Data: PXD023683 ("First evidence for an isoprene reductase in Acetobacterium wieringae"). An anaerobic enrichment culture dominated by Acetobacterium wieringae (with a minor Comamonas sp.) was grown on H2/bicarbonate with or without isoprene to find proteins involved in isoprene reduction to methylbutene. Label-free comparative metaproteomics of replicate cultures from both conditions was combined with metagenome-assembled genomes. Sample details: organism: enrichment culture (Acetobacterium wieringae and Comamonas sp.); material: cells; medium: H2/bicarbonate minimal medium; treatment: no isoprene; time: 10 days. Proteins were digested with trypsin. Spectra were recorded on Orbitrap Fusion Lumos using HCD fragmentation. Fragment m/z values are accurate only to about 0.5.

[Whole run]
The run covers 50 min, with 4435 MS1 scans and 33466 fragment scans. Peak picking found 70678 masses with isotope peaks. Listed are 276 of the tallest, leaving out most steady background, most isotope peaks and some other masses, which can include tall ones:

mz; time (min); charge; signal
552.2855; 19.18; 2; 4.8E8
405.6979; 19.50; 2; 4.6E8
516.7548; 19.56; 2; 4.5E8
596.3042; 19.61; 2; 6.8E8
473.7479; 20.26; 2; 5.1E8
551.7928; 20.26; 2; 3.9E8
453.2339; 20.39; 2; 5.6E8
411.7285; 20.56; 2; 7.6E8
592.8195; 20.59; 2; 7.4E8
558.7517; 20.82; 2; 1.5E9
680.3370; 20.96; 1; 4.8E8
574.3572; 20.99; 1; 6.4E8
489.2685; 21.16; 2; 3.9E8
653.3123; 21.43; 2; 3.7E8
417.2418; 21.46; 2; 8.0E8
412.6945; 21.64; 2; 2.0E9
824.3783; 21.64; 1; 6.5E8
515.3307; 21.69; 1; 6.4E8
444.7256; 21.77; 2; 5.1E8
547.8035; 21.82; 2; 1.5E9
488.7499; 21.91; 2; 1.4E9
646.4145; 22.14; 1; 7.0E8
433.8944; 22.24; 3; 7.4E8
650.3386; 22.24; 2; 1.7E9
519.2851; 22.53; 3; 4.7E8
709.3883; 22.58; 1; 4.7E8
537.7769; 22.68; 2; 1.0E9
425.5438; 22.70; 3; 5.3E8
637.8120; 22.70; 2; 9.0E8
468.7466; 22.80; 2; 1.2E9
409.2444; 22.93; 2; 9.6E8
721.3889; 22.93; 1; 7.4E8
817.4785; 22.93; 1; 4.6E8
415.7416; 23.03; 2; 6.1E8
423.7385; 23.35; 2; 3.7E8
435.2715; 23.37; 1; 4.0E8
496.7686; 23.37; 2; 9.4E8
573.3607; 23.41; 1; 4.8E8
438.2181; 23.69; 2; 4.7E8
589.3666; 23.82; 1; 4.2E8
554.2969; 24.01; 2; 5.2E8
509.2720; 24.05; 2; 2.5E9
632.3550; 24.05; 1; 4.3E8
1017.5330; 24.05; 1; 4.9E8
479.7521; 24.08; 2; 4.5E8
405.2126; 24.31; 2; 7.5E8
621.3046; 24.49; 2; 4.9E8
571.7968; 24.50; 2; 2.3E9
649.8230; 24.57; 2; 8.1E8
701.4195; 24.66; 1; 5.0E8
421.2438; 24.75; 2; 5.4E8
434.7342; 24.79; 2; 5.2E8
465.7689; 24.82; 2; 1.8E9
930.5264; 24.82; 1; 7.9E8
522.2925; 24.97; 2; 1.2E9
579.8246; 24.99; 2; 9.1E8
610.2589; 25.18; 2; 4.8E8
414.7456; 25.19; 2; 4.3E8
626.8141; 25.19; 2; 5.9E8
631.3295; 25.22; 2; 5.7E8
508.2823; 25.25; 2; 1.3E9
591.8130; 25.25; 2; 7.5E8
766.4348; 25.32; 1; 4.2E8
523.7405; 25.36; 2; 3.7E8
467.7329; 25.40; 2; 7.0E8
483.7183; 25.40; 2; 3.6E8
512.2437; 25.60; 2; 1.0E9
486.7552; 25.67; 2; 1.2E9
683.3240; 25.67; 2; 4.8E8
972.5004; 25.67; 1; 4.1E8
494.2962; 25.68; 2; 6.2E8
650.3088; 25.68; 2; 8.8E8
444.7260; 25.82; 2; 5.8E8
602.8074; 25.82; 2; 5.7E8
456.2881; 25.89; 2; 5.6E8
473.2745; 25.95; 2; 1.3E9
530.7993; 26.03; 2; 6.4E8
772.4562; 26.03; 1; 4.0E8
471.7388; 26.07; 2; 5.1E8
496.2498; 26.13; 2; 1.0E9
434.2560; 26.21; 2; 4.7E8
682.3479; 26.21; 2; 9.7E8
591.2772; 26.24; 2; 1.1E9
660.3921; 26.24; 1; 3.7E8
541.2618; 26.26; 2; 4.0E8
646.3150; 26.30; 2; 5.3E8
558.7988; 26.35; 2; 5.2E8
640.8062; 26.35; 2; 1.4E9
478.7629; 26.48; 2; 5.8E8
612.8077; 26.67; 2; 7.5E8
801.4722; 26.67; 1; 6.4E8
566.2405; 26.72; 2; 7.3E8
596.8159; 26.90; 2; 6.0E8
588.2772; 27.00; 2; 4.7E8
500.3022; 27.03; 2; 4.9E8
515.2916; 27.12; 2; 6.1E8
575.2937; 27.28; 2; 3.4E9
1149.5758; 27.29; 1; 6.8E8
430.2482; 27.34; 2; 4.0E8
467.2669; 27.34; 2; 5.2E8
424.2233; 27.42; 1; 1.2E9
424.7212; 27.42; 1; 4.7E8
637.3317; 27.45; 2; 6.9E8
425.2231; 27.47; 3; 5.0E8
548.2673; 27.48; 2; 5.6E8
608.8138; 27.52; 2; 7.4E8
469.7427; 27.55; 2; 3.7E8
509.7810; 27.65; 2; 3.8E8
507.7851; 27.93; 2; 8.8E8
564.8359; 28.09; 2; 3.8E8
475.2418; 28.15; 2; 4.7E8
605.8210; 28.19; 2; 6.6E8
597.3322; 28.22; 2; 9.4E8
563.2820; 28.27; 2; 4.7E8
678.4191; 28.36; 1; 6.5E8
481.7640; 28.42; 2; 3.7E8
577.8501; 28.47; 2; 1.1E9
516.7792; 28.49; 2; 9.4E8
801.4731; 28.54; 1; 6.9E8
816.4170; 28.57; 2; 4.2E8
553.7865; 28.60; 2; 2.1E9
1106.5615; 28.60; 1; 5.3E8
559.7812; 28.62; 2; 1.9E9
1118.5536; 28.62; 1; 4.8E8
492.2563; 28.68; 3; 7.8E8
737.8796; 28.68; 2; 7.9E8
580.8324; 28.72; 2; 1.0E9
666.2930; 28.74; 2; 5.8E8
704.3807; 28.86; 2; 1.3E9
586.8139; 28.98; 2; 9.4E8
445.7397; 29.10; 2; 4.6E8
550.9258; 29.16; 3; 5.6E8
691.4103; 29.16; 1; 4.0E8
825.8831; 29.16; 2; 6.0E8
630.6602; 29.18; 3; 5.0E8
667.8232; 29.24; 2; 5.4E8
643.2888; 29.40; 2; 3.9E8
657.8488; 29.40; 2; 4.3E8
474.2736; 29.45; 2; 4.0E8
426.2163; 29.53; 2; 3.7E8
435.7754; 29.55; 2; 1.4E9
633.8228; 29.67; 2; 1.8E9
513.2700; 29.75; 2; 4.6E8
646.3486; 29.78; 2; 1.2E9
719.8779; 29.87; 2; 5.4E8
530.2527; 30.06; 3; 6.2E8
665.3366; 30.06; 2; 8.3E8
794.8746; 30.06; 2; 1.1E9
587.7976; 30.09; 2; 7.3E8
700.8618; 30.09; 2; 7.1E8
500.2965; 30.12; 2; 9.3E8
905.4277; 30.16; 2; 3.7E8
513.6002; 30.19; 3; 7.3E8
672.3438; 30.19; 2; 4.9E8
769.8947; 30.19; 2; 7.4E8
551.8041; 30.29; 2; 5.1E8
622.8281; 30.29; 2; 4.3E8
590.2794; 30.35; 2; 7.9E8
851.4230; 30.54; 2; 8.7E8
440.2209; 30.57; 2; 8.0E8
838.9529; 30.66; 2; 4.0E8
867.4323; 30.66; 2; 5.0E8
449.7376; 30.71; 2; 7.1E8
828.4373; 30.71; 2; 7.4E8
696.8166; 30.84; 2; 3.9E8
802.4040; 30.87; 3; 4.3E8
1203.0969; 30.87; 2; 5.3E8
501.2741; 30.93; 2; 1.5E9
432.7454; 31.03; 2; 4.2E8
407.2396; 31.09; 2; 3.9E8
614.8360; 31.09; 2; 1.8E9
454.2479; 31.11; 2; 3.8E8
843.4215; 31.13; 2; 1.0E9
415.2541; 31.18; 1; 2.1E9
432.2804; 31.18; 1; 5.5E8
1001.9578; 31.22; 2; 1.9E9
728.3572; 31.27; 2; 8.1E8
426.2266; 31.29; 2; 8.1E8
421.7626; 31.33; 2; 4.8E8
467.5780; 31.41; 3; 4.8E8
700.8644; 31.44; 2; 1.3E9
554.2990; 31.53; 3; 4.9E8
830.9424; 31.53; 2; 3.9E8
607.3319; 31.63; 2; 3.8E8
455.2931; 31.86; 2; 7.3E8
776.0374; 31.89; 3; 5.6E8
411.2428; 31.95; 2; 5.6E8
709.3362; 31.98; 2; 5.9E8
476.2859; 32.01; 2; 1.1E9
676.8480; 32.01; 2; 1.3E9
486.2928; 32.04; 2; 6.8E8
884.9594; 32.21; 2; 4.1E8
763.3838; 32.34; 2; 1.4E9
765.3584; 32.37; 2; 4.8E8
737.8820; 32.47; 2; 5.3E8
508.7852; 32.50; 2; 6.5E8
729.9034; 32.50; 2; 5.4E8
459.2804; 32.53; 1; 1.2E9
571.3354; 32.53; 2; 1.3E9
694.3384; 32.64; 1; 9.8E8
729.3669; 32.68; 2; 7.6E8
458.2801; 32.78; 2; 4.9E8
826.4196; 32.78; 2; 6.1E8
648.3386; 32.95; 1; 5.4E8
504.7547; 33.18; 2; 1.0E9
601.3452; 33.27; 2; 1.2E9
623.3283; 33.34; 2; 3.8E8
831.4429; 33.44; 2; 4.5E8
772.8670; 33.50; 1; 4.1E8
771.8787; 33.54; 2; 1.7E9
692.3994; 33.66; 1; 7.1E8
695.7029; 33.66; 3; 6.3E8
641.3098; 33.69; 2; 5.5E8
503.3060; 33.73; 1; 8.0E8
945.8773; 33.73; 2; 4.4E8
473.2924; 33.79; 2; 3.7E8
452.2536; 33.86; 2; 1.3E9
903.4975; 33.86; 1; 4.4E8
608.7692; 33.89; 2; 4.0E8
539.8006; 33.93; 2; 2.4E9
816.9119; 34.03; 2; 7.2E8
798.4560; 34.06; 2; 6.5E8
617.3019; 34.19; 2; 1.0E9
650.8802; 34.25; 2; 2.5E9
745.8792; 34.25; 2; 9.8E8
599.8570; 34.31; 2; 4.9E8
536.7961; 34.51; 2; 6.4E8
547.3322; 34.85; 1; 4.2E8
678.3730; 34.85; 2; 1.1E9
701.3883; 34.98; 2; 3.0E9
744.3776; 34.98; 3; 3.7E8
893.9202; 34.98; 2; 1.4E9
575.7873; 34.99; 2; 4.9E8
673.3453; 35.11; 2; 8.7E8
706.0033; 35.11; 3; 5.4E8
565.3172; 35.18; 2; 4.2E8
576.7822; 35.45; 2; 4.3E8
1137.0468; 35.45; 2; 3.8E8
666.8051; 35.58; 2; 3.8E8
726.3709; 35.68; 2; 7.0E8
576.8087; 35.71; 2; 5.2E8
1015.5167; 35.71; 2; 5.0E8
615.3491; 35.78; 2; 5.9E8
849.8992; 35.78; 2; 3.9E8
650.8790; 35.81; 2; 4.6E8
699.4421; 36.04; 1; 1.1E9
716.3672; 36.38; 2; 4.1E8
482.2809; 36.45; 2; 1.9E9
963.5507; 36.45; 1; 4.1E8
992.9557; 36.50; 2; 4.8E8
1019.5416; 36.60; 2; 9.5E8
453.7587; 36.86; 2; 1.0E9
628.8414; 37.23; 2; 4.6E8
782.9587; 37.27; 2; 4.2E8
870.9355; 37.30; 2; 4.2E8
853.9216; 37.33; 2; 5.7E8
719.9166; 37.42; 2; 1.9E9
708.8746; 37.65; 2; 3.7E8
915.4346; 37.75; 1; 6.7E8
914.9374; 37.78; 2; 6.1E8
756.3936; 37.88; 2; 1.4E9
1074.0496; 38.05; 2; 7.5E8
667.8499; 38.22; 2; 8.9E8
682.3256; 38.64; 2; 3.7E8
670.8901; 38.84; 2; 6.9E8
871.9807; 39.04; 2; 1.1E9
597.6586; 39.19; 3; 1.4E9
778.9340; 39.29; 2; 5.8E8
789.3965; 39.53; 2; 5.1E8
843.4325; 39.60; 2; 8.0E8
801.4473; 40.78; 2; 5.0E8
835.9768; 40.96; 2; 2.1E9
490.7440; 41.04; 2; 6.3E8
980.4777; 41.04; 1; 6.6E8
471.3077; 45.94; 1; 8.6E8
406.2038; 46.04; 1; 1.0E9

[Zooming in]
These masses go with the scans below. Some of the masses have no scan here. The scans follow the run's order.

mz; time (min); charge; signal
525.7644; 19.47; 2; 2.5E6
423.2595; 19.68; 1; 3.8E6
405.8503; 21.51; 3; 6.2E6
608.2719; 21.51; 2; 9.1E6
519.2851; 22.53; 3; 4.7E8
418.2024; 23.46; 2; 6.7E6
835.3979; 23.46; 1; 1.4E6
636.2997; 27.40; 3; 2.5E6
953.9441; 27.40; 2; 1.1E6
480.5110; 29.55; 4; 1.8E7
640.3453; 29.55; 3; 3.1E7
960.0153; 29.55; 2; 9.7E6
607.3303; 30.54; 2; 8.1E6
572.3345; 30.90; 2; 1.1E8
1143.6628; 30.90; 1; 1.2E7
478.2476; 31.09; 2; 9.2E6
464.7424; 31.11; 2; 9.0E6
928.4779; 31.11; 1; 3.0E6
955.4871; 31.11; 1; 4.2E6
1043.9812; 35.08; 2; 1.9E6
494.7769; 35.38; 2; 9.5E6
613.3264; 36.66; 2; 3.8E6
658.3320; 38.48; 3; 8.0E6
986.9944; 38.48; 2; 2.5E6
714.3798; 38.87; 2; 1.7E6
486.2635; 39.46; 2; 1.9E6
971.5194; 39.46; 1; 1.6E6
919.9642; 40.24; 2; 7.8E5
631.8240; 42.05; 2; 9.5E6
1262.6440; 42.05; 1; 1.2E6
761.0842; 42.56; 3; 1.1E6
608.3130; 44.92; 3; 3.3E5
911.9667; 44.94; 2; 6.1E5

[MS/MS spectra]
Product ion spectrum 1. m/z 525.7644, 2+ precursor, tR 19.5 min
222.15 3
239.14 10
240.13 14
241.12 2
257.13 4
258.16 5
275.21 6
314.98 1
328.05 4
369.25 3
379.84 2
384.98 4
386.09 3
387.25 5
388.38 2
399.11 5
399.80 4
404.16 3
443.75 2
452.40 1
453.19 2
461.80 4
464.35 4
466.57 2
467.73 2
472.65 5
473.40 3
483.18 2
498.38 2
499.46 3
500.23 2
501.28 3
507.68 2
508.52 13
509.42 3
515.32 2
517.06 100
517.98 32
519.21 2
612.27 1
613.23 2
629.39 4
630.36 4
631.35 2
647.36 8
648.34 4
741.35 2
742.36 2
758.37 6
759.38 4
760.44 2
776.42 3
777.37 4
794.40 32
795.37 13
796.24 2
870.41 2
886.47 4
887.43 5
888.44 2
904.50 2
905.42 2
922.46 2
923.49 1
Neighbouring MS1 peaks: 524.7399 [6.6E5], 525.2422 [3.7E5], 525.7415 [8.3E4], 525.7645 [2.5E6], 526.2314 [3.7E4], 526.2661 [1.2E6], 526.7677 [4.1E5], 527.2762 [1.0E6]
Identified fragments:
  275.21 y2 +QK
  794.40 y6
  461.80 y7++ +K
  258.16 y2-NH3
  501.28 y4-NH3
  777.37 y6-NH3
  239.14 b2-H2O
  240.13 b2-NH3
  758.37 b6-H2O
  886.47 b7-H2O
  887.43 b7-NH3
  647.36 y5 or b5
  517.06 parent-H2O++
  795.37 y6 isotope
  888.44 b7-NH3 isotope
Match: QKFENEQK
Match probability: 0.99
Not ruled out: nothing close

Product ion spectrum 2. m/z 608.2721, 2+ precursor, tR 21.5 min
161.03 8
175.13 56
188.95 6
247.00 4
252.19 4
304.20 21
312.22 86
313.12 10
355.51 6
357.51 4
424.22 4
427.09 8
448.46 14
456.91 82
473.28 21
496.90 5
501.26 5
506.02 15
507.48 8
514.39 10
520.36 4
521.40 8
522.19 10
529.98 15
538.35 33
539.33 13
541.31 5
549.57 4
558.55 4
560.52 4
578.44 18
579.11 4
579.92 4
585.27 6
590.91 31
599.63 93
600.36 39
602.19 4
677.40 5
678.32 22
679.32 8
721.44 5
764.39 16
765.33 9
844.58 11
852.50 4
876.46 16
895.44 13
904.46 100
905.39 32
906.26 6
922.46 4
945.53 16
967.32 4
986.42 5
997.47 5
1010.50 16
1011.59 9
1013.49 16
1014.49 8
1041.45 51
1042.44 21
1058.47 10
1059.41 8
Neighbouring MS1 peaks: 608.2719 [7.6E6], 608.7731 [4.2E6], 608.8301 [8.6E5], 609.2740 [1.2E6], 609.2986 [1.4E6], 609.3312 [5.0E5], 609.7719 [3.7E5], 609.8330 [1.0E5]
Identified fragments:
  175.13 y1 +R
  312.22 y2 +H
  538.35 y4 +PE
  456.91 y7++ +MSR
  514.39 y8++ +D
  579.92 y9++ +M
  304.20 b3 +GMD
  522.19 b5 +MS
  678.32 b6 +R
  904.46 b8 +PE
  1041.45 b9 +H
  424.22 y3-NH3
  520.36 y4-H2O
  677.40 y5-NH3
  764.39 y6-NH3
  895.44 y7-NH3
  1010.50 y8-NH3
  161.03 a2
  876.46 a8
  1013.49 a9
  599.63 parent-H2O++
  539.33 y4 isotope
  679.32 b6 isotope
  765.33 y6-NH3 isotope
  905.39 b8 isotope
  1011.59 y8-NH3 isotope
  1042.44 b9 isotope
Match: GMDMSRPEHR
Match probability: 0.99
Not ruled out: nothing close

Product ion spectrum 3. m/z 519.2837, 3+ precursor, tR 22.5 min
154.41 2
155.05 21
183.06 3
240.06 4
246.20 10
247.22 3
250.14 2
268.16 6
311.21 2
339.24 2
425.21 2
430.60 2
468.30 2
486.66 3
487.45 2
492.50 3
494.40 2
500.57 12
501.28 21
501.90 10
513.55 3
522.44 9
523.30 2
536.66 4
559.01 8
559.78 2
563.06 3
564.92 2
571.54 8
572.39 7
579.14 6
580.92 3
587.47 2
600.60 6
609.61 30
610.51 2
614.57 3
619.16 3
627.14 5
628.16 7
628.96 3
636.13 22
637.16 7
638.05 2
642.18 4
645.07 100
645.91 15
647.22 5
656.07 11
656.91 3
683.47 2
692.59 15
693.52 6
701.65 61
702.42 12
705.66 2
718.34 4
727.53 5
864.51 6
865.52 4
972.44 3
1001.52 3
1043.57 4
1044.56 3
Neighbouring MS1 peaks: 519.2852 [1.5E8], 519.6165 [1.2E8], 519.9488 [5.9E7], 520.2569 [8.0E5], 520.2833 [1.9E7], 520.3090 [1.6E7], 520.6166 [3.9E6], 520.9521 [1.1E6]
Identified fragments:
  246.20 y2 +VK
  571.54 y5 +PVE
  727.53 y6 +R
  864.51 y7 +H
  1001.52 y8 +H
  501.28 y8++
  559.01 y9++ +D
  609.61 y10++ +T
  645.07 y11++ +A
  701.65 y12++ +I
  500.57 y13+++ +P
  155.05 b2 +GP
  268.16 b3 +I
  339.24 b4 +A
  656.07 b12++
  636.13 y11-H2O++
  692.59 y12-H2O++
  865.52 y7 isotope
Match: GPIATDHHRPVEVK
Match probability: 0.99
Not ruled out: nothing close

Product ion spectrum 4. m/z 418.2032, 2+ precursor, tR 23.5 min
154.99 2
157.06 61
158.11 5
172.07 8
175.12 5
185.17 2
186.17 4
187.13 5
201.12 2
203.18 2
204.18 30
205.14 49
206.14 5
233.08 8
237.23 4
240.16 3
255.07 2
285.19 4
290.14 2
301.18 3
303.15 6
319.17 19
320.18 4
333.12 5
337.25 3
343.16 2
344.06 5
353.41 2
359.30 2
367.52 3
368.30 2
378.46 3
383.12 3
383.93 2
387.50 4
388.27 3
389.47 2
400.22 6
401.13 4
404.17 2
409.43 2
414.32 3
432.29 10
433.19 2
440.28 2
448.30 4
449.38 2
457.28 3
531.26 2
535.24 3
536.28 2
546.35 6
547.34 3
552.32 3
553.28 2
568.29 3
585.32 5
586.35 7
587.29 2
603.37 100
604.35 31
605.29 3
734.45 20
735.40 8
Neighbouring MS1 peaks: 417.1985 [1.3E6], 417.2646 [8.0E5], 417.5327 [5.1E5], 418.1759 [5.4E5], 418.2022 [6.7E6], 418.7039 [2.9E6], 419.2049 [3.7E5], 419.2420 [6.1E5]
Identified fragments:
  204.18 y2 +GK
  319.17 y3 +D
  432.29 y4 +L
  546.35 y5 +N
  603.37 y6 +G
  734.45 y7 +M
  233.08 b2 +TM
  290.14 b3 +G
  404.17 b4 +N
  186.17 y2-H2O
  187.13 y2-NH3
  301.18 y3-H2O
  414.32 y4-H2O
  585.32 y6-H2O
  586.35 y6-NH3
  205.14 a2
  433.19 y4 isotope
  547.34 y5 isotope
  587.29 y6-NH3 isotope
  604.35 y6 isotope
  735.40 y7 isotope
Match: TMGNLDGK
Match probability: 0.95
Not ruled out: nothing close

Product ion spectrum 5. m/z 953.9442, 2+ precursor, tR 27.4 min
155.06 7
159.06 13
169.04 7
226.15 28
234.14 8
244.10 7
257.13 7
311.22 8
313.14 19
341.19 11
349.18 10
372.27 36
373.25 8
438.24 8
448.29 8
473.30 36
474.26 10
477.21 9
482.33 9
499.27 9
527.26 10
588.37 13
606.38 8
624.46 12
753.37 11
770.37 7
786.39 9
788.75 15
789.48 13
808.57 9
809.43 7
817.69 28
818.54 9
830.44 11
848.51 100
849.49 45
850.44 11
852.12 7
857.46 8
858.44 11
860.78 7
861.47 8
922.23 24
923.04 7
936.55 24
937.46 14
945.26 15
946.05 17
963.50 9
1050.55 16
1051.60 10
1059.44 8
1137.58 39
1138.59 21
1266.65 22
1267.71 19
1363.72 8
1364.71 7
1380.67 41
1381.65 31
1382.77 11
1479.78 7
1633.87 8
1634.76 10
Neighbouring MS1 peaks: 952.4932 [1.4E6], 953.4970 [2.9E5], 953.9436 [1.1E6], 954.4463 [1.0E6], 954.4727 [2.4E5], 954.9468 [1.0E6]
Identified fragments:
  372.27 y3 +PKK
  473.30 y4 +T
  588.37 y5 +D
  848.51 y7 +PY
  963.50 y8 +D
  482.33 y8++
  1050.55 y9 +S
  1137.58 y10 +S
  1266.65 y11 +E
  1380.67 y12 +N
  1479.78 y13 +V
  1633.87 y15 +GP
  817.69 y15++
  527.26 b5
  770.37 b7 +NE
  857.46 b8 +S
  1059.44 b10 +SD
  830.44 y7-H2O
  1363.72 y12-NH3
  808.57 y15-H2O++
  852.12 y16-H2O++
  313.14 b3-H2O
  624.46 b6-NH3
  753.37 b7-NH3
  499.27 a5
  945.26 parent-H2O++
  373.25 y3 isotope
  474.26 y4 isotope
  849.49 y7 isotope
  1051.60 y9 isotope
  1138.59 y10 isotope
  1267.71 y11 isotope
  1364.71 y12-NH3 isotope
  1381.65 y12 isotope
  1634.76 y15 isotope
Match: WSGPVNESSDPYDTPKK
Match probability: 0.99
Not ruled out: nothing close

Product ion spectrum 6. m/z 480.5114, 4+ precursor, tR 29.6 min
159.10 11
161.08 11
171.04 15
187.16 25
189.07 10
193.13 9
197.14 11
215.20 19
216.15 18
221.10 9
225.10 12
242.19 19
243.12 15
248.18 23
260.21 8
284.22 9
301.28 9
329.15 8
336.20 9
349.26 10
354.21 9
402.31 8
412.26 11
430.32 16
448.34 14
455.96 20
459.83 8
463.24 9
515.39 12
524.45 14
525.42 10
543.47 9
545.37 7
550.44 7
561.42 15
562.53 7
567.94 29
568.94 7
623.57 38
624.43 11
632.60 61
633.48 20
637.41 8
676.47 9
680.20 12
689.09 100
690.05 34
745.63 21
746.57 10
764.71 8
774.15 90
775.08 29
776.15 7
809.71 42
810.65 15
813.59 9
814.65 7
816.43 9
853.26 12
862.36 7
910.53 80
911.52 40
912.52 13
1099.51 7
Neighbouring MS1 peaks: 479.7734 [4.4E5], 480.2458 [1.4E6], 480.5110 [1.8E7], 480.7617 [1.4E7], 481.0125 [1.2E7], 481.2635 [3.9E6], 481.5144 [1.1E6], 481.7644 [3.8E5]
Identified fragments:
  248.18 y2 +TK
  448.34 y4 +SI
  561.42 y5 +I
  676.47 y6 +D
  813.59 y7 +H
  910.53 y8 +P
  455.96 y8++
  524.45 y9++ +H
  567.94 y10++ +S
  632.60 y11++ +E
  689.09 y12++ +I
  745.63 y13++ +L
  774.15 y14++ +G
  809.71 y15++ +A
  853.26 y16++ +S
  215.20 b2 +IT
  430.32 b5 +SAG
  623.57 y11-H2O++
  197.14 b2-H2O
  284.22 b3-H2O
  412.26 b5-H2O
  187.16 a2
  402.31 a5
  515.39 a6 or y9-H2O++
  543.47 b6 or y5-H2O
  911.52 y8 isotope
Match: ITSAGLIESHPHDISITK
Match probability: 0.99
Not ruled out: nothing close

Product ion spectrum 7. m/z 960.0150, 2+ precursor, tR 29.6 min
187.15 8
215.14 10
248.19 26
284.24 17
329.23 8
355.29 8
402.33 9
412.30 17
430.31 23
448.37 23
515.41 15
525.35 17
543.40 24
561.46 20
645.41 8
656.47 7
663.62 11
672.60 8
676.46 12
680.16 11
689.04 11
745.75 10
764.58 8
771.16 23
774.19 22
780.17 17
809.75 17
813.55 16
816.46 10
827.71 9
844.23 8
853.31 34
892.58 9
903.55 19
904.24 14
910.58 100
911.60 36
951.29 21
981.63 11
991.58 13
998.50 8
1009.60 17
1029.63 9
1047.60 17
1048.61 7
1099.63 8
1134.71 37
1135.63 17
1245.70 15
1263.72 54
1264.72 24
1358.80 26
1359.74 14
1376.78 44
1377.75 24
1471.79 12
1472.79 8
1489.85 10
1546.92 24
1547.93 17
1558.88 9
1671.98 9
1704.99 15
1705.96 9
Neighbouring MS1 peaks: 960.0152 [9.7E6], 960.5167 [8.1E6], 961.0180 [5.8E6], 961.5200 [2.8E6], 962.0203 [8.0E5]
The same neutral mass as scan 6, in a different charge state and at about the same time. Recurring here: scan 6's y6, y7, y8, y12++, y13++, y14++, y15++ and y16++.
Identified fragments:
  248.19 y2 +TK
  448.37 y4 +SI
  561.46 y5 +I
  676.46 y6 +D
  813.55 y7 +H
  910.58 y8 +P
  1047.60 y9 +H
  1134.71 y10 +S
  1263.72 y11 +E
  1376.78 y12 +I
  689.04 y12++
  1489.85 y13 +L
  745.75 y13++
  1546.92 y14 +G
  774.19 y14++
  809.75 y15++ +A
  1704.99 y16 +S
  853.31 y16++
  903.55 y17++ +T
  215.14 b2 +IT
  430.31 b5 +SAG
  543.40 b6 +L
  656.47 b7 +I
  1009.60 b10 +ESH
  1358.80 b13 +PHD
  1471.79 b14 +I
  1558.88 b15 +S
  780.17 b15++
  1671.98 b16 +I
  892.58 y8-H2O
  1029.63 y9-H2O
  1245.70 y11-H2O
  844.23 y16-H2O++
  284.24 b3-H2O
  355.29 b4-H2O
  412.30 b5-H2O
  525.35 b6-H2O
  991.58 b10-H2O
  187.15 a2
  402.33 a5
  515.41 a6
  981.63 a10
  680.16 b13++ or y12-H2O++
  951.29 parent-H2O++
  911.60 y8 isotope
  1048.61 y9 isotope
  1135.63 y10 isotope
  1264.72 y11 isotope
  1377.75 y12 isotope
  1547.93 y14 isotope
  1705.96 y16 isotope
Match: ITSAGLIESHPHDISITK
Match probability: 0.99
Not ruled out: nothing close

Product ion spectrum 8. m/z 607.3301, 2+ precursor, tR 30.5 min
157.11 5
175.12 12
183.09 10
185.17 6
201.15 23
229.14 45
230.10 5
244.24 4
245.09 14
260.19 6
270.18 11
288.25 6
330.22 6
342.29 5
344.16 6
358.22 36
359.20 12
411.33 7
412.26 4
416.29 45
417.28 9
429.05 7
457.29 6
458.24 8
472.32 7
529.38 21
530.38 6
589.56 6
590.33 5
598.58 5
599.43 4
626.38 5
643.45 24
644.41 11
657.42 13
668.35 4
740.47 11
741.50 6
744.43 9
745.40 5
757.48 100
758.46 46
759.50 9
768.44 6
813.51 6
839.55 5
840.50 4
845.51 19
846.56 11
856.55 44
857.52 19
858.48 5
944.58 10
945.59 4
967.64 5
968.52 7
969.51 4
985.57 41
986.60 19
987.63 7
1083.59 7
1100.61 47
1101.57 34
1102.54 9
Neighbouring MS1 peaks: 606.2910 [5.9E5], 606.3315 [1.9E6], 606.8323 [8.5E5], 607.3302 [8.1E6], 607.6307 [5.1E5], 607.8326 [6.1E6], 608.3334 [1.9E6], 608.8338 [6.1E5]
Identified fragments:
  175.12 y1 +R
  288.25 y2 +I
  416.29 y4 +GA
  529.38 y5 +L
  643.45 y6 +N
  757.48 y7 +N
  856.55 y8 +V
  985.57 y9 +E
  1100.61 y10 +D
  229.14 b2 +ID
  358.22 b3 +E
  457.29 b4 +V
  157.11 y1-H2O
  270.18 y2-H2O
  342.29 y3-NH3
  626.38 y6-NH3
  740.47 y7-NH3
  839.55 y8-NH3
  967.64 y9-H2O
  968.52 y9-NH3
  1083.59 y10-NH3
  668.35 b6-NH3
  201.15 a2
  330.22 a3
  417.28 y4 isotope
  530.38 y5 isotope
  644.41 y6 isotope
  741.50 y7-NH3 isotope
  758.46 y7 isotope
  857.52 y8 isotope
  969.51 y9-NH3 isotope
  986.60 y9 isotope
  1101.57 y10 isotope
Match: IDEVNNLGAIR
Match probability: 0.99
Not ruled out: nothing close

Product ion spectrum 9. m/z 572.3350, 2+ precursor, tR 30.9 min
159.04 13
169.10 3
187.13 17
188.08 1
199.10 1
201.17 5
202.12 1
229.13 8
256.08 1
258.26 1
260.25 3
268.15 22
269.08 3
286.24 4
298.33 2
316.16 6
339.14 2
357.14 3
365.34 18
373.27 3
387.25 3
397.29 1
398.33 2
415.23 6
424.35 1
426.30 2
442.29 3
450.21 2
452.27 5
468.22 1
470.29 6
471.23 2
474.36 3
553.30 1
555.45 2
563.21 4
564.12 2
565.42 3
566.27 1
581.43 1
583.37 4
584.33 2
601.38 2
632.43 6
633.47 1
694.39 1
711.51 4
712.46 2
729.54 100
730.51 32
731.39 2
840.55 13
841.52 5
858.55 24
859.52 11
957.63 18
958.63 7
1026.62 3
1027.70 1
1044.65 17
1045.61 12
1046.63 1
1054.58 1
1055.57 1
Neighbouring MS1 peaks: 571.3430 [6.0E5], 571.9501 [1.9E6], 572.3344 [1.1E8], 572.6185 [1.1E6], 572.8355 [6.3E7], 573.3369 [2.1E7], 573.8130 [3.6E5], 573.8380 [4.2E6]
Identified fragments:
  260.25 y2 +LK
  373.27 y3 +I
  474.36 y4 +T
  632.43 y6 +GT
  729.54 y7 +P
  365.34 y7++
  858.55 y8 +E
  957.63 y9 +V
  1044.65 y10 +S
  187.13 b2 +VS
  286.24 b3 +V
  415.23 b4 +E
  711.51 y7-H2O
  840.55 y8-H2O
  470.29 y9-H2O++
  1026.62 y10-H2O
  169.10 b2-H2O
  268.15 b3-H2O
  159.04 a2
  387.25 a4
  633.47 y6 isotope
  730.51 y7 isotope
  859.52 y8 isotope
  958.63 y9 isotope
  1045.61 y10 isotope
Match: VSVEPGTTILK
Match probability: 0.99
Not ruled out: nothing close

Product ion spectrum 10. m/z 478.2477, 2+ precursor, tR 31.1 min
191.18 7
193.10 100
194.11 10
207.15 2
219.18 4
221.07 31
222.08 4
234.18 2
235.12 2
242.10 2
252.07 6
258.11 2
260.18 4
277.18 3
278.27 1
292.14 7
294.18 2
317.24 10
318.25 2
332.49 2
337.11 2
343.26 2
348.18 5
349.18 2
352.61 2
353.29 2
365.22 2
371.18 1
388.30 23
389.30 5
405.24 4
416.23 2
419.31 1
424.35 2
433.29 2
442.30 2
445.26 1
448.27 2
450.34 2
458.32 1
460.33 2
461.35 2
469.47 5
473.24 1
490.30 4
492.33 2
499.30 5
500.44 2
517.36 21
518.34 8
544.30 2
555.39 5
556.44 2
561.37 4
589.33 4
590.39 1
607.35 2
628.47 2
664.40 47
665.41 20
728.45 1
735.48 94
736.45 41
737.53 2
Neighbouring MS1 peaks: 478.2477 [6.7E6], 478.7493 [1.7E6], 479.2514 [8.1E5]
Identified fragments:
  260.18 y2 +LK
  317.24 y3 +G
  388.30 y4 +A
  517.36 y5 +E
  664.40 y6 +F
  735.48 y7 +A
  221.07 b2 +GY
  292.14 b3 +A
  499.30 y5-H2O
  193.10 a2
  389.30 y4 isotope
  500.44 y5-H2O isotope
  518.34 y5 isotope
  665.41 y6 isotope
  736.45 y7 isotope
Match: GYAFEAGLK
Match probability: 0.99
Not ruled out: nothing close

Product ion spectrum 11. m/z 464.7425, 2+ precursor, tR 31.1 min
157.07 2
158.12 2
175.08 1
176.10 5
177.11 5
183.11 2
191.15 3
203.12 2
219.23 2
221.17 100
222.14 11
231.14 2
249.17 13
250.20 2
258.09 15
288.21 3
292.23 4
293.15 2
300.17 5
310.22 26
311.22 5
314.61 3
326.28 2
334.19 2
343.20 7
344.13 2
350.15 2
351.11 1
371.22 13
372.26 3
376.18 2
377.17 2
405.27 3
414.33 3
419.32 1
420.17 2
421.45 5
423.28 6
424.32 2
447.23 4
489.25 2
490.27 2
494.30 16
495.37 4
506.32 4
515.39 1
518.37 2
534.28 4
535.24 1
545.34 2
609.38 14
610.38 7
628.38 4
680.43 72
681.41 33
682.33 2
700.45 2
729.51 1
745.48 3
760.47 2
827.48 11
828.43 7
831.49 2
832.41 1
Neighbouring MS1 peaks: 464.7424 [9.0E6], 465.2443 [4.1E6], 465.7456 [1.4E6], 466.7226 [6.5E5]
Identified fragments:
  310.22 y2 +YK
  423.28 y3 +L
  494.30 y4 +A
  609.38 y5 +D
  680.43 y6 +A
  827.48 y7 +F
  414.33 y7++
  249.17 b2 +TF
  506.32 b5 +ADA
  221.17 a2
  424.32 y3 isotope
  495.37 y4 isotope
  610.38 y5 isotope
  681.41 y6 isotope
  828.43 y7 isotope
Match: TFADALYK
Match probability: 0.99
Not ruled out: nothing close

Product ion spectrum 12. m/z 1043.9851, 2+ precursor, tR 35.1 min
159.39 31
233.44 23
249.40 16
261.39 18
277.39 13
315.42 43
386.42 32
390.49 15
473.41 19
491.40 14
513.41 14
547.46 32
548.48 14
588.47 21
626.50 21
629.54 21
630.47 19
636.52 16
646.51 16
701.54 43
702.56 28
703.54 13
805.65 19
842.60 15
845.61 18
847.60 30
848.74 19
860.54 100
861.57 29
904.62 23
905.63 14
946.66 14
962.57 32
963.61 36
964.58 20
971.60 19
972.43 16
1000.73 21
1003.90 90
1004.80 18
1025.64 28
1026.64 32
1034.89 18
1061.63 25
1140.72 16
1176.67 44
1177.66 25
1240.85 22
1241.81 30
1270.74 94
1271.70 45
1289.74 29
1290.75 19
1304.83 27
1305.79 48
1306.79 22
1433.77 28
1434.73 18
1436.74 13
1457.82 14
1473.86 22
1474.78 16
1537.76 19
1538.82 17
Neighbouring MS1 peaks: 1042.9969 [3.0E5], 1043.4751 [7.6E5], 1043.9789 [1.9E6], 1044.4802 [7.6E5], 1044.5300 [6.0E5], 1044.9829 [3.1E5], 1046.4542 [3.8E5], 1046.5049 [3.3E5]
Identified fragments:
  547.46 y5
  646.51 y6 +V
  847.60 y8 +SN
  962.57 y9 +D
  1061.63 y10 +V
  1176.67 y11 +D
  1289.74 y12 +I
  1436.74 y13 +M[Oxidation]
  1537.76 y14 +T
  315.42 b3 +GAW
  386.42 b4 +A
  1025.64 b9
  473.41 y4-NH3
  629.54 y6-NH3
  636.52 y12-H2O++
  1034.89 parent-H2O++
  159.39 imm. W
  548.48 y5 isotope
  848.74 y8 isotope
  1177.66 y11 isotope
  1290.75 y12 isotope
  1538.82 y14 isotope
Match: GAWAYTM[Oxidation]IDVDSNVGEDVK at M+1
Match probability: 0.90
Not ruled out: nothing close

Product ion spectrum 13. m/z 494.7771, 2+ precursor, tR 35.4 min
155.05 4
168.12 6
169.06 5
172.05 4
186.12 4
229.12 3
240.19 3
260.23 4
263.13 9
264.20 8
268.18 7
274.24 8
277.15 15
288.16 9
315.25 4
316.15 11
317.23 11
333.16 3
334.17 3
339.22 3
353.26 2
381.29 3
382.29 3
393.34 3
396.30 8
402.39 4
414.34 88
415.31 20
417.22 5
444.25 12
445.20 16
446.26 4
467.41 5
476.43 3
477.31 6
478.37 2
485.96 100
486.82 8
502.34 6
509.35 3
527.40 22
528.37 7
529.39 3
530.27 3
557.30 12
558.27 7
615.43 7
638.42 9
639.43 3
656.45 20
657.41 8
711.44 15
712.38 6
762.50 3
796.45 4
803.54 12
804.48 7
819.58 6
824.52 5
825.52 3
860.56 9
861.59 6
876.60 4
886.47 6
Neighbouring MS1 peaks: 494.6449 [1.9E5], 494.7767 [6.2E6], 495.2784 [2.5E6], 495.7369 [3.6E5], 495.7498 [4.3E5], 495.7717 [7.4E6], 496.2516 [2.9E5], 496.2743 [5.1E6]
Identified fragments:
  260.23 y2 +IK
  317.23 y3 +G
  414.34 y4 +P
  527.40 y5 +I
  656.45 y6 +E
  803.54 y7 +F
  860.56 y8 +G
  186.12 b2 +QG
  333.16 b3 +F
  396.30 y4-H2O
  509.35 y5-H2O
  638.42 y6-H2O
  168.12 b2-H2O
  315.25 b3-H2O
  316.15 b3-NH3
  444.25 b4-H2O
  445.20 b4-NH3
  557.30 b5-H2O
  711.44 b7-H2O
  824.52 b8-H2O
  485.96 parent-H2O++
  415.31 y4 isotope
  446.26 b4-NH3 isotope
  528.37 y5 isotope
  657.41 y6 isotope
  804.48 y7 isotope
  861.59 y8 isotope
Match: QGFEIPGIK
Match probability: 0.99
Not ruled out: nothing close

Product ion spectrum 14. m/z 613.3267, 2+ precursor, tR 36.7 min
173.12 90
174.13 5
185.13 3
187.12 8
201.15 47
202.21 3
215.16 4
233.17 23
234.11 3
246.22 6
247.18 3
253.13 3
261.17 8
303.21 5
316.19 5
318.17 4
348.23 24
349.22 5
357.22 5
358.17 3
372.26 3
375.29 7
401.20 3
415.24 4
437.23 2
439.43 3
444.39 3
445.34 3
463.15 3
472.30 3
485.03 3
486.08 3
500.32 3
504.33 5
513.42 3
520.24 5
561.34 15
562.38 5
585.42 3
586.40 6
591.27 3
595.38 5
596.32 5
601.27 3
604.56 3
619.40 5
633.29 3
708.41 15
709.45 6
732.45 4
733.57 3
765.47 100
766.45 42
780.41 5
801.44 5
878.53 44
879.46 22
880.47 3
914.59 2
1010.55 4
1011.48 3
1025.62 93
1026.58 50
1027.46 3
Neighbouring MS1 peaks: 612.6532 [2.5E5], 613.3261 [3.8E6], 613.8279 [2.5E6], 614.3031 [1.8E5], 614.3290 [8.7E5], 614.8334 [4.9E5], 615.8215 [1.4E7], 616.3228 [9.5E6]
Identified fragments:
  246.22 y2 +VK
  375.29 y3 +E
  504.33 y4 +E
  561.34 y5 +G
  708.41 y6 +F
  765.47 y7 +G
  878.53 y8 +L
  1025.62 y9 +F
  201.15 b2 +TV
  348.23 b3 +F
  357.22 y3-H2O
  500.32 b5-H2O
  173.12 a2
  562.38 y5 isotope
  709.45 y6 isotope
  766.45 y7 isotope
  879.46 y8 isotope
  1026.58 y9 isotope
Match: TVFLGFGEEVK
Match probability: 0.99
Not ruled out: nothing close

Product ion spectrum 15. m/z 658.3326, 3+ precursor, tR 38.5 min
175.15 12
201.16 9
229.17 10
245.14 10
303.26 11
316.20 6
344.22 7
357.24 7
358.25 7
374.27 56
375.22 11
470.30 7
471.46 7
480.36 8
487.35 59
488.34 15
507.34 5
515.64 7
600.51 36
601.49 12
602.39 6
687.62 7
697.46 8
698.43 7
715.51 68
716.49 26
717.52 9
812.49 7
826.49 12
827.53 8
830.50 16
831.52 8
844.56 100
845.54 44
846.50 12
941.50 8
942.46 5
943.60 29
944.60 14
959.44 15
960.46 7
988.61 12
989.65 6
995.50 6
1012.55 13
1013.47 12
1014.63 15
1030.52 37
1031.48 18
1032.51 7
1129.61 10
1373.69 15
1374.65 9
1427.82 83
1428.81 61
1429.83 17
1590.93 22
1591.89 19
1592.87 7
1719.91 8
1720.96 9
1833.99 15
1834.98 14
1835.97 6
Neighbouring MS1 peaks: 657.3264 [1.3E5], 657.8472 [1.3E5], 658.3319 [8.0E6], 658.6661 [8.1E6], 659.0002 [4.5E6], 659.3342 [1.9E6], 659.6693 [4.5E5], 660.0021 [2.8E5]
Identified fragments:
  175.15 y1 +R
  303.26 y2 +Q
  374.27 y3 +A
  487.35 y4 +I
  600.51 y5 +L
  715.51 y6 +D
  844.56 y7 +E
  943.60 y8 +V
  1014.63 y9 +A
  602.39 b5
  830.50 b7 +LD
  959.44 b8 +E
  480.36 b8++
  1030.52 b9 +A
  515.64 b9++
  1129.61 b10 +V
  1373.69 b12 +ED
  687.62 b12++
  357.24 y3-NH3
  826.49 y7-H2O
  812.49 b7-H2O
  941.50 b8-H2O
  1012.55 b9-H2O
  375.22 y3 isotope
  601.49 y5 isotope
  716.49 y6 isotope
  831.52 b7 isotope
  845.54 y7 isotope
  944.60 y8 isotope
  960.46 b8 isotope
  1031.48 b9 isotope
  1374.65 b12 isotope
Match: EKETNLDEAVEDLIAQR
Match probability: 0.99
Not ruled out: nothing close

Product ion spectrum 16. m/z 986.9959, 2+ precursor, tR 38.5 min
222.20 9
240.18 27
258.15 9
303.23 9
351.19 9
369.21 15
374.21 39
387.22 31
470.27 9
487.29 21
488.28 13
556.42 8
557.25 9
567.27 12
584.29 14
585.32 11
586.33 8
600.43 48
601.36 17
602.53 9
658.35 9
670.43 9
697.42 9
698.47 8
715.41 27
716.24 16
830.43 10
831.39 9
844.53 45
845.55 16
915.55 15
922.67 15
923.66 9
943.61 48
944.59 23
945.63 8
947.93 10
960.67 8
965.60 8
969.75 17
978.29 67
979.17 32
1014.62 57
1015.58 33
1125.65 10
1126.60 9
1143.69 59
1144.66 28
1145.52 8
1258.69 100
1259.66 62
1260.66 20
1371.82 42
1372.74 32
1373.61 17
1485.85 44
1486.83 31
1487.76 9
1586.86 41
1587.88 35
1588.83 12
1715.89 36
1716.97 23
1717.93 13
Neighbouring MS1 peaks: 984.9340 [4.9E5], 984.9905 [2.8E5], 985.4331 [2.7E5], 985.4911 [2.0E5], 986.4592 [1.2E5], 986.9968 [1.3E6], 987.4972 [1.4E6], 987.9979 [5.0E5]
Same neutral mass as scan 15, at another charge and at about the same time. Recurring here: that scan's b7, y2, y3, y4, y5, y7, y8 and y9.
Identified fragments:
  303.23 y2 +QR
  374.21 y3 +A
  487.29 y4 +I
  600.43 y5 +L
  844.53 y7 +ED
  943.61 y8 +V
  1014.62 y9 +A
  1143.69 y10 +E
  1258.69 y11 +D
  1371.82 y12 +L
  1485.85 y13 +N
  1586.86 y14 +T
  1715.89 y15 +E
  922.67 y16++ +K
  258.15 b2 +EK
  387.22 b3 +E
  488.28 b4 +T
  830.43 b7 +NLD
  1125.65 y10-H2O
  240.18 b2-H2O
  369.21 b3-H2O
  470.27 b4-H2O
  584.29 b5-H2O
  556.42 b10-H2O++
  697.42 b6-H2O or y6-H2O
  715.41 b6 or y6
  978.29 parent-H2O++
  601.36 y5 isotope
  845.55 y7 isotope
  944.59 y8 isotope
  1015.58 y9 isotope
  1144.66 y10 isotope
  1259.66 y11 isotope
  1372.74 y12 isotope
  1587.88 y14 isotope
  1716.97 y15 isotope
Match: EKETNLDEAVEDLIAQR
Match probability: 0.99
Not ruled out: nothing close

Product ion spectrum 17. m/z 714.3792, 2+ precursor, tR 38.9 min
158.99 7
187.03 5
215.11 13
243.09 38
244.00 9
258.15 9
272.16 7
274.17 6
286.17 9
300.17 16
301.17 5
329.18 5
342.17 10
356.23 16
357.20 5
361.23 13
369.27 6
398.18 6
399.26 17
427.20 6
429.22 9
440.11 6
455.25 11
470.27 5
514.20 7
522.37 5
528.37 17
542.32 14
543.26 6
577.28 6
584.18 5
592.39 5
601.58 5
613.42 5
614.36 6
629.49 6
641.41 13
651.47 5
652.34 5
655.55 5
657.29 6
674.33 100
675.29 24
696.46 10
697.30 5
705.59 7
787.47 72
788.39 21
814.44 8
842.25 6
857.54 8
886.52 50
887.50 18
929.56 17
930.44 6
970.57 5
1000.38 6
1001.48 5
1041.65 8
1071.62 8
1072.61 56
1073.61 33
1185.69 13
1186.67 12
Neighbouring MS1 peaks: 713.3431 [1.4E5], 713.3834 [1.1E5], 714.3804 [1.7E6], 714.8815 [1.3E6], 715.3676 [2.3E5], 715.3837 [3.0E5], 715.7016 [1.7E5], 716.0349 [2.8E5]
Identified fragments:
  361.23 y3 +EGR
  577.28 y5 +TD
  674.33 y6 +P
  787.47 y7 +I
  886.52 y8 +V
  1072.61 y9 +W
  1185.69 y10 +I
  243.09 b2 +IE
  356.23 b3 +I
  542.32 b4 +W
  641.41 b5 +V
  657.29 y6-NH3
  613.42 a5
  215.11 a2 or y2-NH3
  705.59 parent-H2O++
  158.99 imm. W
  357.20 b3 isotope
  543.26 b4 isotope
  675.29 y6 isotope
  788.39 y7 isotope
  887.50 y8 isotope
  1073.61 y9 isotope
  1186.67 y10 isotope
Match: IEIWVIPTDEGR
Match probability: 0.99
Not ruled out: nothing close

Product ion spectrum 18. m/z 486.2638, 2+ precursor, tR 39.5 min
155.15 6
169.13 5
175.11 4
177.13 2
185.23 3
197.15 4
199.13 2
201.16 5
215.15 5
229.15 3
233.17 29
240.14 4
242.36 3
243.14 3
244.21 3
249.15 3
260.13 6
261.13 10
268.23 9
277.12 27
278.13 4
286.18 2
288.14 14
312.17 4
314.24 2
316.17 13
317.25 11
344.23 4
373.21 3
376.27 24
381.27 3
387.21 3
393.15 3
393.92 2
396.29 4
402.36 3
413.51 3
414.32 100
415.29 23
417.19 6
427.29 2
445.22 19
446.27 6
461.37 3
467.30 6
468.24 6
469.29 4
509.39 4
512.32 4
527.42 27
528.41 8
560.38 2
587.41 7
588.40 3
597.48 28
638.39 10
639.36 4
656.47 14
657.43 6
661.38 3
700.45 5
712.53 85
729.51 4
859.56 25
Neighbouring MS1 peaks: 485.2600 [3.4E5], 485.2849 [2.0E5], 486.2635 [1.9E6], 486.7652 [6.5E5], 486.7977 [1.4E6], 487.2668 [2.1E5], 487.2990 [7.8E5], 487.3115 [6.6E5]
Compared with scan 13, the neutral mass is about 17.03 Da lighter. Shared peaks include that scan's y3, y4, y5 and y6. Shifted by that mass: that scan's b2 to 169.13, b3 to 316.17.
Identified fragments:
  317.25 y3 +GIK
  414.32 y4 +P
  527.42 y5 +I
  656.47 y6 +E
  169.13 b2 +[Gln->pyro-Glu]-QG
  316.17 b3 +F
  445.22 b4 +E
  712.53 b7 +IPG
  396.29 y4-H2O
  509.39 y5-H2O
  427.29 b4-H2O
  288.14 a3
  417.19 a4
  638.39 y6-H2O or b6-NH3
  415.29 y4 isotope
  446.27 b4 isotope
  528.41 y5 isotope
  657.43 y6 isotope
Match: [Gln->pyro-Glu]-QGFEIPGIK
Match probability: 0.99
Not ruled out: nothing close

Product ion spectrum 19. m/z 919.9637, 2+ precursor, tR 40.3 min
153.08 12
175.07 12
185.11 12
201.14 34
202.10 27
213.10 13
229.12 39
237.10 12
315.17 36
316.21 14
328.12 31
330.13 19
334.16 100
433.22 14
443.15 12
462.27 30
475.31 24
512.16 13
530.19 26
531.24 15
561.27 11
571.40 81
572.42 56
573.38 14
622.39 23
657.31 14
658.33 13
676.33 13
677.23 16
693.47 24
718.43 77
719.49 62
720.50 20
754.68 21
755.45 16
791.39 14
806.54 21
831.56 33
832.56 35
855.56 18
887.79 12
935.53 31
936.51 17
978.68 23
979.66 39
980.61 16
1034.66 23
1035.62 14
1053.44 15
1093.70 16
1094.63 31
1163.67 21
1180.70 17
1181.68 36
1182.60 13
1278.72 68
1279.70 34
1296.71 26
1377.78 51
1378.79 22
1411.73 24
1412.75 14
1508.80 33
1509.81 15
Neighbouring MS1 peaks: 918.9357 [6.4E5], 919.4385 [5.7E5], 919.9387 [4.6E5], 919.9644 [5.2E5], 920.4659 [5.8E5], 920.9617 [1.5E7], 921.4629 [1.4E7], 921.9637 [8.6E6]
Identified fragments:
  475.31 y4
  622.39 y5 +F
  693.47 y6 +A
  806.54 y7 +L
  935.53 y8 +E
  1034.66 y9 +V
  1163.67 y10 +E
  1278.72 y11 +D
  1377.78 y12 +V
  202.10 b2 +SN
  315.17 b3 +L
  462.27 b4 +M[Oxidation]
  561.27 b5 +V
  676.33 b6 +D
  185.11 b2-NH3
  936.51 y8 isotope
  1035.62 y9 isotope
  1279.70 y11 isotope
  1378.79 y12 isotope
Match: SNLM[Oxidation]VDEVELAFNTIK
Match probability: 0.99
Not ruled out: nothing close

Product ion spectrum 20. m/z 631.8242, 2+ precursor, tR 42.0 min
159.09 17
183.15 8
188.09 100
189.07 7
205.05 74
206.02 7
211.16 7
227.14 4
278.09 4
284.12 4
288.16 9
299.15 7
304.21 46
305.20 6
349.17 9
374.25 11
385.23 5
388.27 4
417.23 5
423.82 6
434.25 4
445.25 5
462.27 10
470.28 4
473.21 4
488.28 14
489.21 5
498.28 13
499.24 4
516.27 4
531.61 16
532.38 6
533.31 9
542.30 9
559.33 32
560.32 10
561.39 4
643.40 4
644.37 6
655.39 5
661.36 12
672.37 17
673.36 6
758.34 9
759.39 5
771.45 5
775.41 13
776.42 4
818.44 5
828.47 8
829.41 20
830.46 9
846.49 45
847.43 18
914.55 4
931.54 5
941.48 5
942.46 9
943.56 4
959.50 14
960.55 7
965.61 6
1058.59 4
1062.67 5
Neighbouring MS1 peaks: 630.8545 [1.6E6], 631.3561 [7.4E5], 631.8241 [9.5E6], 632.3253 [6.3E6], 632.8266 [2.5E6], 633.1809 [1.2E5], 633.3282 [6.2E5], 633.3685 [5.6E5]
Identified fragments:
  205.05 y1 +W
  304.21 y2 +V
  417.23 y3 +I
  488.28 y4 +A
  288.16 b3 +TGE
  385.23 b4 +P
  498.28 b5 +I
  661.36 b6 +Y
  775.41 b7 +N
  846.49 b8 +A
  959.50 b9 +I
  1058.59 b10 +V
  188.09 y1-NH3
  643.40 b6-H2O
  758.34 b7-NH3
  828.47 b8-H2O
  829.41 b8-NH3
  941.48 b9-H2O
  942.46 b9-NH3
  818.44 a8
  931.54 a9
  489.21 y4 isotope
  499.24 b5 isotope
  759.39 b7-NH3 isotope
  776.42 b7 isotope
  830.46 b8-NH3 isotope
  847.43 b8 isotope
  943.56 b9-NH3 isotope
  960.55 b9 isotope
Match: TGEPIYNAIVW
Match probability: 0.99
Not ruled out: nothing close

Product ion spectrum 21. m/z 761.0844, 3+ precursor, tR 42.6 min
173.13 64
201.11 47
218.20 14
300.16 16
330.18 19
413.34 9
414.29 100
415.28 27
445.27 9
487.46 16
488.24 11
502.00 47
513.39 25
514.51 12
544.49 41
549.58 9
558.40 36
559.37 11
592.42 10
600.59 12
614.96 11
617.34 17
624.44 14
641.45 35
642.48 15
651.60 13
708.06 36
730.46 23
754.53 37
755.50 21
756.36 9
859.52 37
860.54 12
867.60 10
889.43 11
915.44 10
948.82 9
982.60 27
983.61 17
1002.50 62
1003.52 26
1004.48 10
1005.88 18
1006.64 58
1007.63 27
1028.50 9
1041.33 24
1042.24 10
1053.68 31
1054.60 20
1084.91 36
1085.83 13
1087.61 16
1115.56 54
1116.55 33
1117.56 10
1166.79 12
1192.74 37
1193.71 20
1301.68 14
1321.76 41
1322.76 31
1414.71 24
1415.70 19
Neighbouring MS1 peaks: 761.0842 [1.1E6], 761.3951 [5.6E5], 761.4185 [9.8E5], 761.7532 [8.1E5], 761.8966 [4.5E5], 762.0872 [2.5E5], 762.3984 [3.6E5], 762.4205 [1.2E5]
Identified fragments:
  218.20 y2 +AK
  414.29 y4 +PV
  513.39 y5 +V
  641.45 y6 +Q
  754.53 y7 +L
  867.60 y8 +L
  982.60 y9 +D
  1053.68 y10 +A
  1166.79 y11 +L
  1005.88 y18++
  1041.33 y19++ +A
  1084.91 y20++ +S
  201.11 b2 +IS
  617.34 b6
  1002.50 b9 +RDN
  502.00 b9++
  1115.56 b10 +I
  558.40 b10++
  614.96 b11++ +L
  1414.71 b13 +AD
  708.06 b13++
  624.44 y6-NH3
  173.13 a2
  415.28 y4 isotope
  642.48 y6 isotope
  755.50 y7 isotope
  983.61 y9 isotope
  1003.52 b9 isotope
  1054.60 y10 isotope
  1116.55 b10 isotope
  1415.70 b13 isotope
Match: ISADTERDNILADLLQVPVAK
Match probability: 0.99
Not ruled out: nothing close

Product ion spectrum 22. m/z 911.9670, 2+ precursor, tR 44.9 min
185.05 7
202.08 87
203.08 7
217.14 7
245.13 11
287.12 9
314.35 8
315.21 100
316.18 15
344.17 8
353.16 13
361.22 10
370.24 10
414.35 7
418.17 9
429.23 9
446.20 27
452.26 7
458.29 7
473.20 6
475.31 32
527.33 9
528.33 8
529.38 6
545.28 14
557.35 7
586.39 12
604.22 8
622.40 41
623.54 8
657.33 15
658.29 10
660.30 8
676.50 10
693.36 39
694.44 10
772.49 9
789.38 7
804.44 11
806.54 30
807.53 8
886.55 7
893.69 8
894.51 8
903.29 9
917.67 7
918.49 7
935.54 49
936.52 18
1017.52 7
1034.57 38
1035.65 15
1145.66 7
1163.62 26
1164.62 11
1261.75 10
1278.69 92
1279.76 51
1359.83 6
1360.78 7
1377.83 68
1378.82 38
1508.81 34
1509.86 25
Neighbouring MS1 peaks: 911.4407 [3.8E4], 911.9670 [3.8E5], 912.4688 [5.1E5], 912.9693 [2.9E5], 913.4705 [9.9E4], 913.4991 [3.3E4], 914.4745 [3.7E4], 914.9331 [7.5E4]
Against scan 19, the neutral mass is about 15.99 Da lighter. Recurring here: that scan's y5, y6, y7, y8, y9, y10, y11 and y12. Moved by the same mass: scan 19's b4 to 446.20, b5 to 545.28, b6 to 660.30.
Identified fragments:
  361.22 y3 +TIK
  475.31 y4 +N
  622.40 y5 +F
  693.36 y6 +A
  806.54 y7 +L
  935.54 y8 +E
  1034.57 y9 +V
  1163.62 y10 +E
  1278.69 y11 +D
  1377.83 y12 +V
  1508.81 y13 +M
  202.08 b2 +SN
  315.21 b3 +L
  446.20 b4 +M
  545.28 b5 +V
  660.30 b6 +D
  789.38 b7 +E
  1017.52 b9 +VE
  344.17 y3-NH3
  458.29 y4-NH3
  917.67 y8-H2O
  1145.66 y10-H2O
  1261.75 y11-NH3
  1359.83 y12-H2O
  1360.78 y12-NH3
  185.05 b2-NH3
  429.23 b4-NH3
  527.33 b5-H2O
  772.49 b7-NH3
  287.12 a3
  418.17 a4
  903.29 parent-H2O++
  623.54 y5 isotope
  694.44 y6 isotope
  807.53 y7 isotope
  936.52 y8 isotope
  1035.65 y9 isotope
  1164.62 y10 isotope
  1279.76 y11 isotope
  1378.82 y12 isotope
  1509.86 y13 isotope
Match: SNLMVDEVELAFNTIK
Match probability: 0.99
Not ruled out: nothing close

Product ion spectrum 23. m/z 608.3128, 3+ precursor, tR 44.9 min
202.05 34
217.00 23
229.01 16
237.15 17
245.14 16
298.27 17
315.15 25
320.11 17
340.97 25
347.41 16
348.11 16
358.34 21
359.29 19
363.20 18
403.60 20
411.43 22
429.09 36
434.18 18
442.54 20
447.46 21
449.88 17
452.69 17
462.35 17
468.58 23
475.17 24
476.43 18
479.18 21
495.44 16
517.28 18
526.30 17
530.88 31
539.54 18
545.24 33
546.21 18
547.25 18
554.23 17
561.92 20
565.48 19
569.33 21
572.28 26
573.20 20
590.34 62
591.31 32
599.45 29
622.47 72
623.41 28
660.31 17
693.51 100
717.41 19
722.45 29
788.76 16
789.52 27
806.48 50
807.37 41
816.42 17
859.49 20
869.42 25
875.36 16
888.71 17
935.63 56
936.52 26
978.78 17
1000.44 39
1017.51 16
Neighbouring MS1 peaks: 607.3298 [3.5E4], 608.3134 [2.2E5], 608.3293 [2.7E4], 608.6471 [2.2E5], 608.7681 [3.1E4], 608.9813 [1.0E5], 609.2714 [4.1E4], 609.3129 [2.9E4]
Same neutral mass as scan 22, at another charge and at about the same time. Shared peaks include scan 22's b5, b6, b9, y4, y5, y6, y7 and y8.
Identified fragments:
  475.17 y4
  622.47 y5 +F
  693.51 y6 +A
  347.41 y6++
  806.48 y7 +L
  935.63 y8 +E
  468.58 y8++
  202.05 b2 +SN
  315.15 b3 +L
  545.24 b5 +MV
  660.31 b6 +D
  1017.51 b9 +EVE
  429.09 b4-NH3
  789.52 b7 or y7-NH3
  623.41 y5 isotope
  936.52 y8 isotope
Match: SNLMVDEVELAFNTIK
Match probability: 0.99
Not ruled out: nothing close

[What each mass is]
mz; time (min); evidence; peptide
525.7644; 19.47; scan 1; QKFENEQK
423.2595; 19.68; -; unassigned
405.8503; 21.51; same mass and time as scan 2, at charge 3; GMDMSRPEHR
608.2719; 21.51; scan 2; GMDMSRPEHR
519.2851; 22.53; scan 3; GPIATDHHRPVEVK
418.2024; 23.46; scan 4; TMGNLDGK
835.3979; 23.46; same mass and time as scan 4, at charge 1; TMGNLDGK
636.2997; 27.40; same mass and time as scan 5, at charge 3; WSGPVNESSDPYDTPKK
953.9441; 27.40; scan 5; WSGPVNESSDPYDTPKK
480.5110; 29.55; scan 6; ITSAGLIESHPHDISITK
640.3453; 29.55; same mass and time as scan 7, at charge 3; ITSAGLIESHPHDISITK
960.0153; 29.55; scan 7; ITSAGLIESHPHDISITK
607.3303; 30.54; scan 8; IDEVNNLGAIR
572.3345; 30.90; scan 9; VSVEPGTTILK
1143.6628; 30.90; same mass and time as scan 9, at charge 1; VSVEPGTTILK
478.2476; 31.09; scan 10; GYAFEAGLK
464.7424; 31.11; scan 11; TFADALYK
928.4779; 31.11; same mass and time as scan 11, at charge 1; TFADALYK
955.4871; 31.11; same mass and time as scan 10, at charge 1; GYAFEAGLK
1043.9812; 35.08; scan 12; GAWAYTM[Oxidation]IDVDSNVGEDVK at M+1
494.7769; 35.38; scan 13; QGFEIPGIK
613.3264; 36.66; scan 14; TVFLGFGEEVK
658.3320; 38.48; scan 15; EKETNLDEAVEDLIAQR
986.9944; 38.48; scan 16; EKETNLDEAVEDLIAQR
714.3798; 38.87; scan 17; IEIWVIPTDEGR
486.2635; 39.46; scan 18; [Gln->pyro-Glu]-QGFEIPGIK
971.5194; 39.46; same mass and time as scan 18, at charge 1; [Gln->pyro-Glu]-QGFEIPGIK
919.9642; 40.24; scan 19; SNLM[Oxidation]VDEVELAFNTIK
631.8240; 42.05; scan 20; TGEPIYNAIVW
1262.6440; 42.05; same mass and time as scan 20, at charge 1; TGEPIYNAIVW
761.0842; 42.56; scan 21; ISADTERDNILADLLQVPVAK
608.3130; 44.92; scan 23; SNLMVDEVELAFNTIK
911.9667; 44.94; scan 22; SNLMVDEVELAFNTIK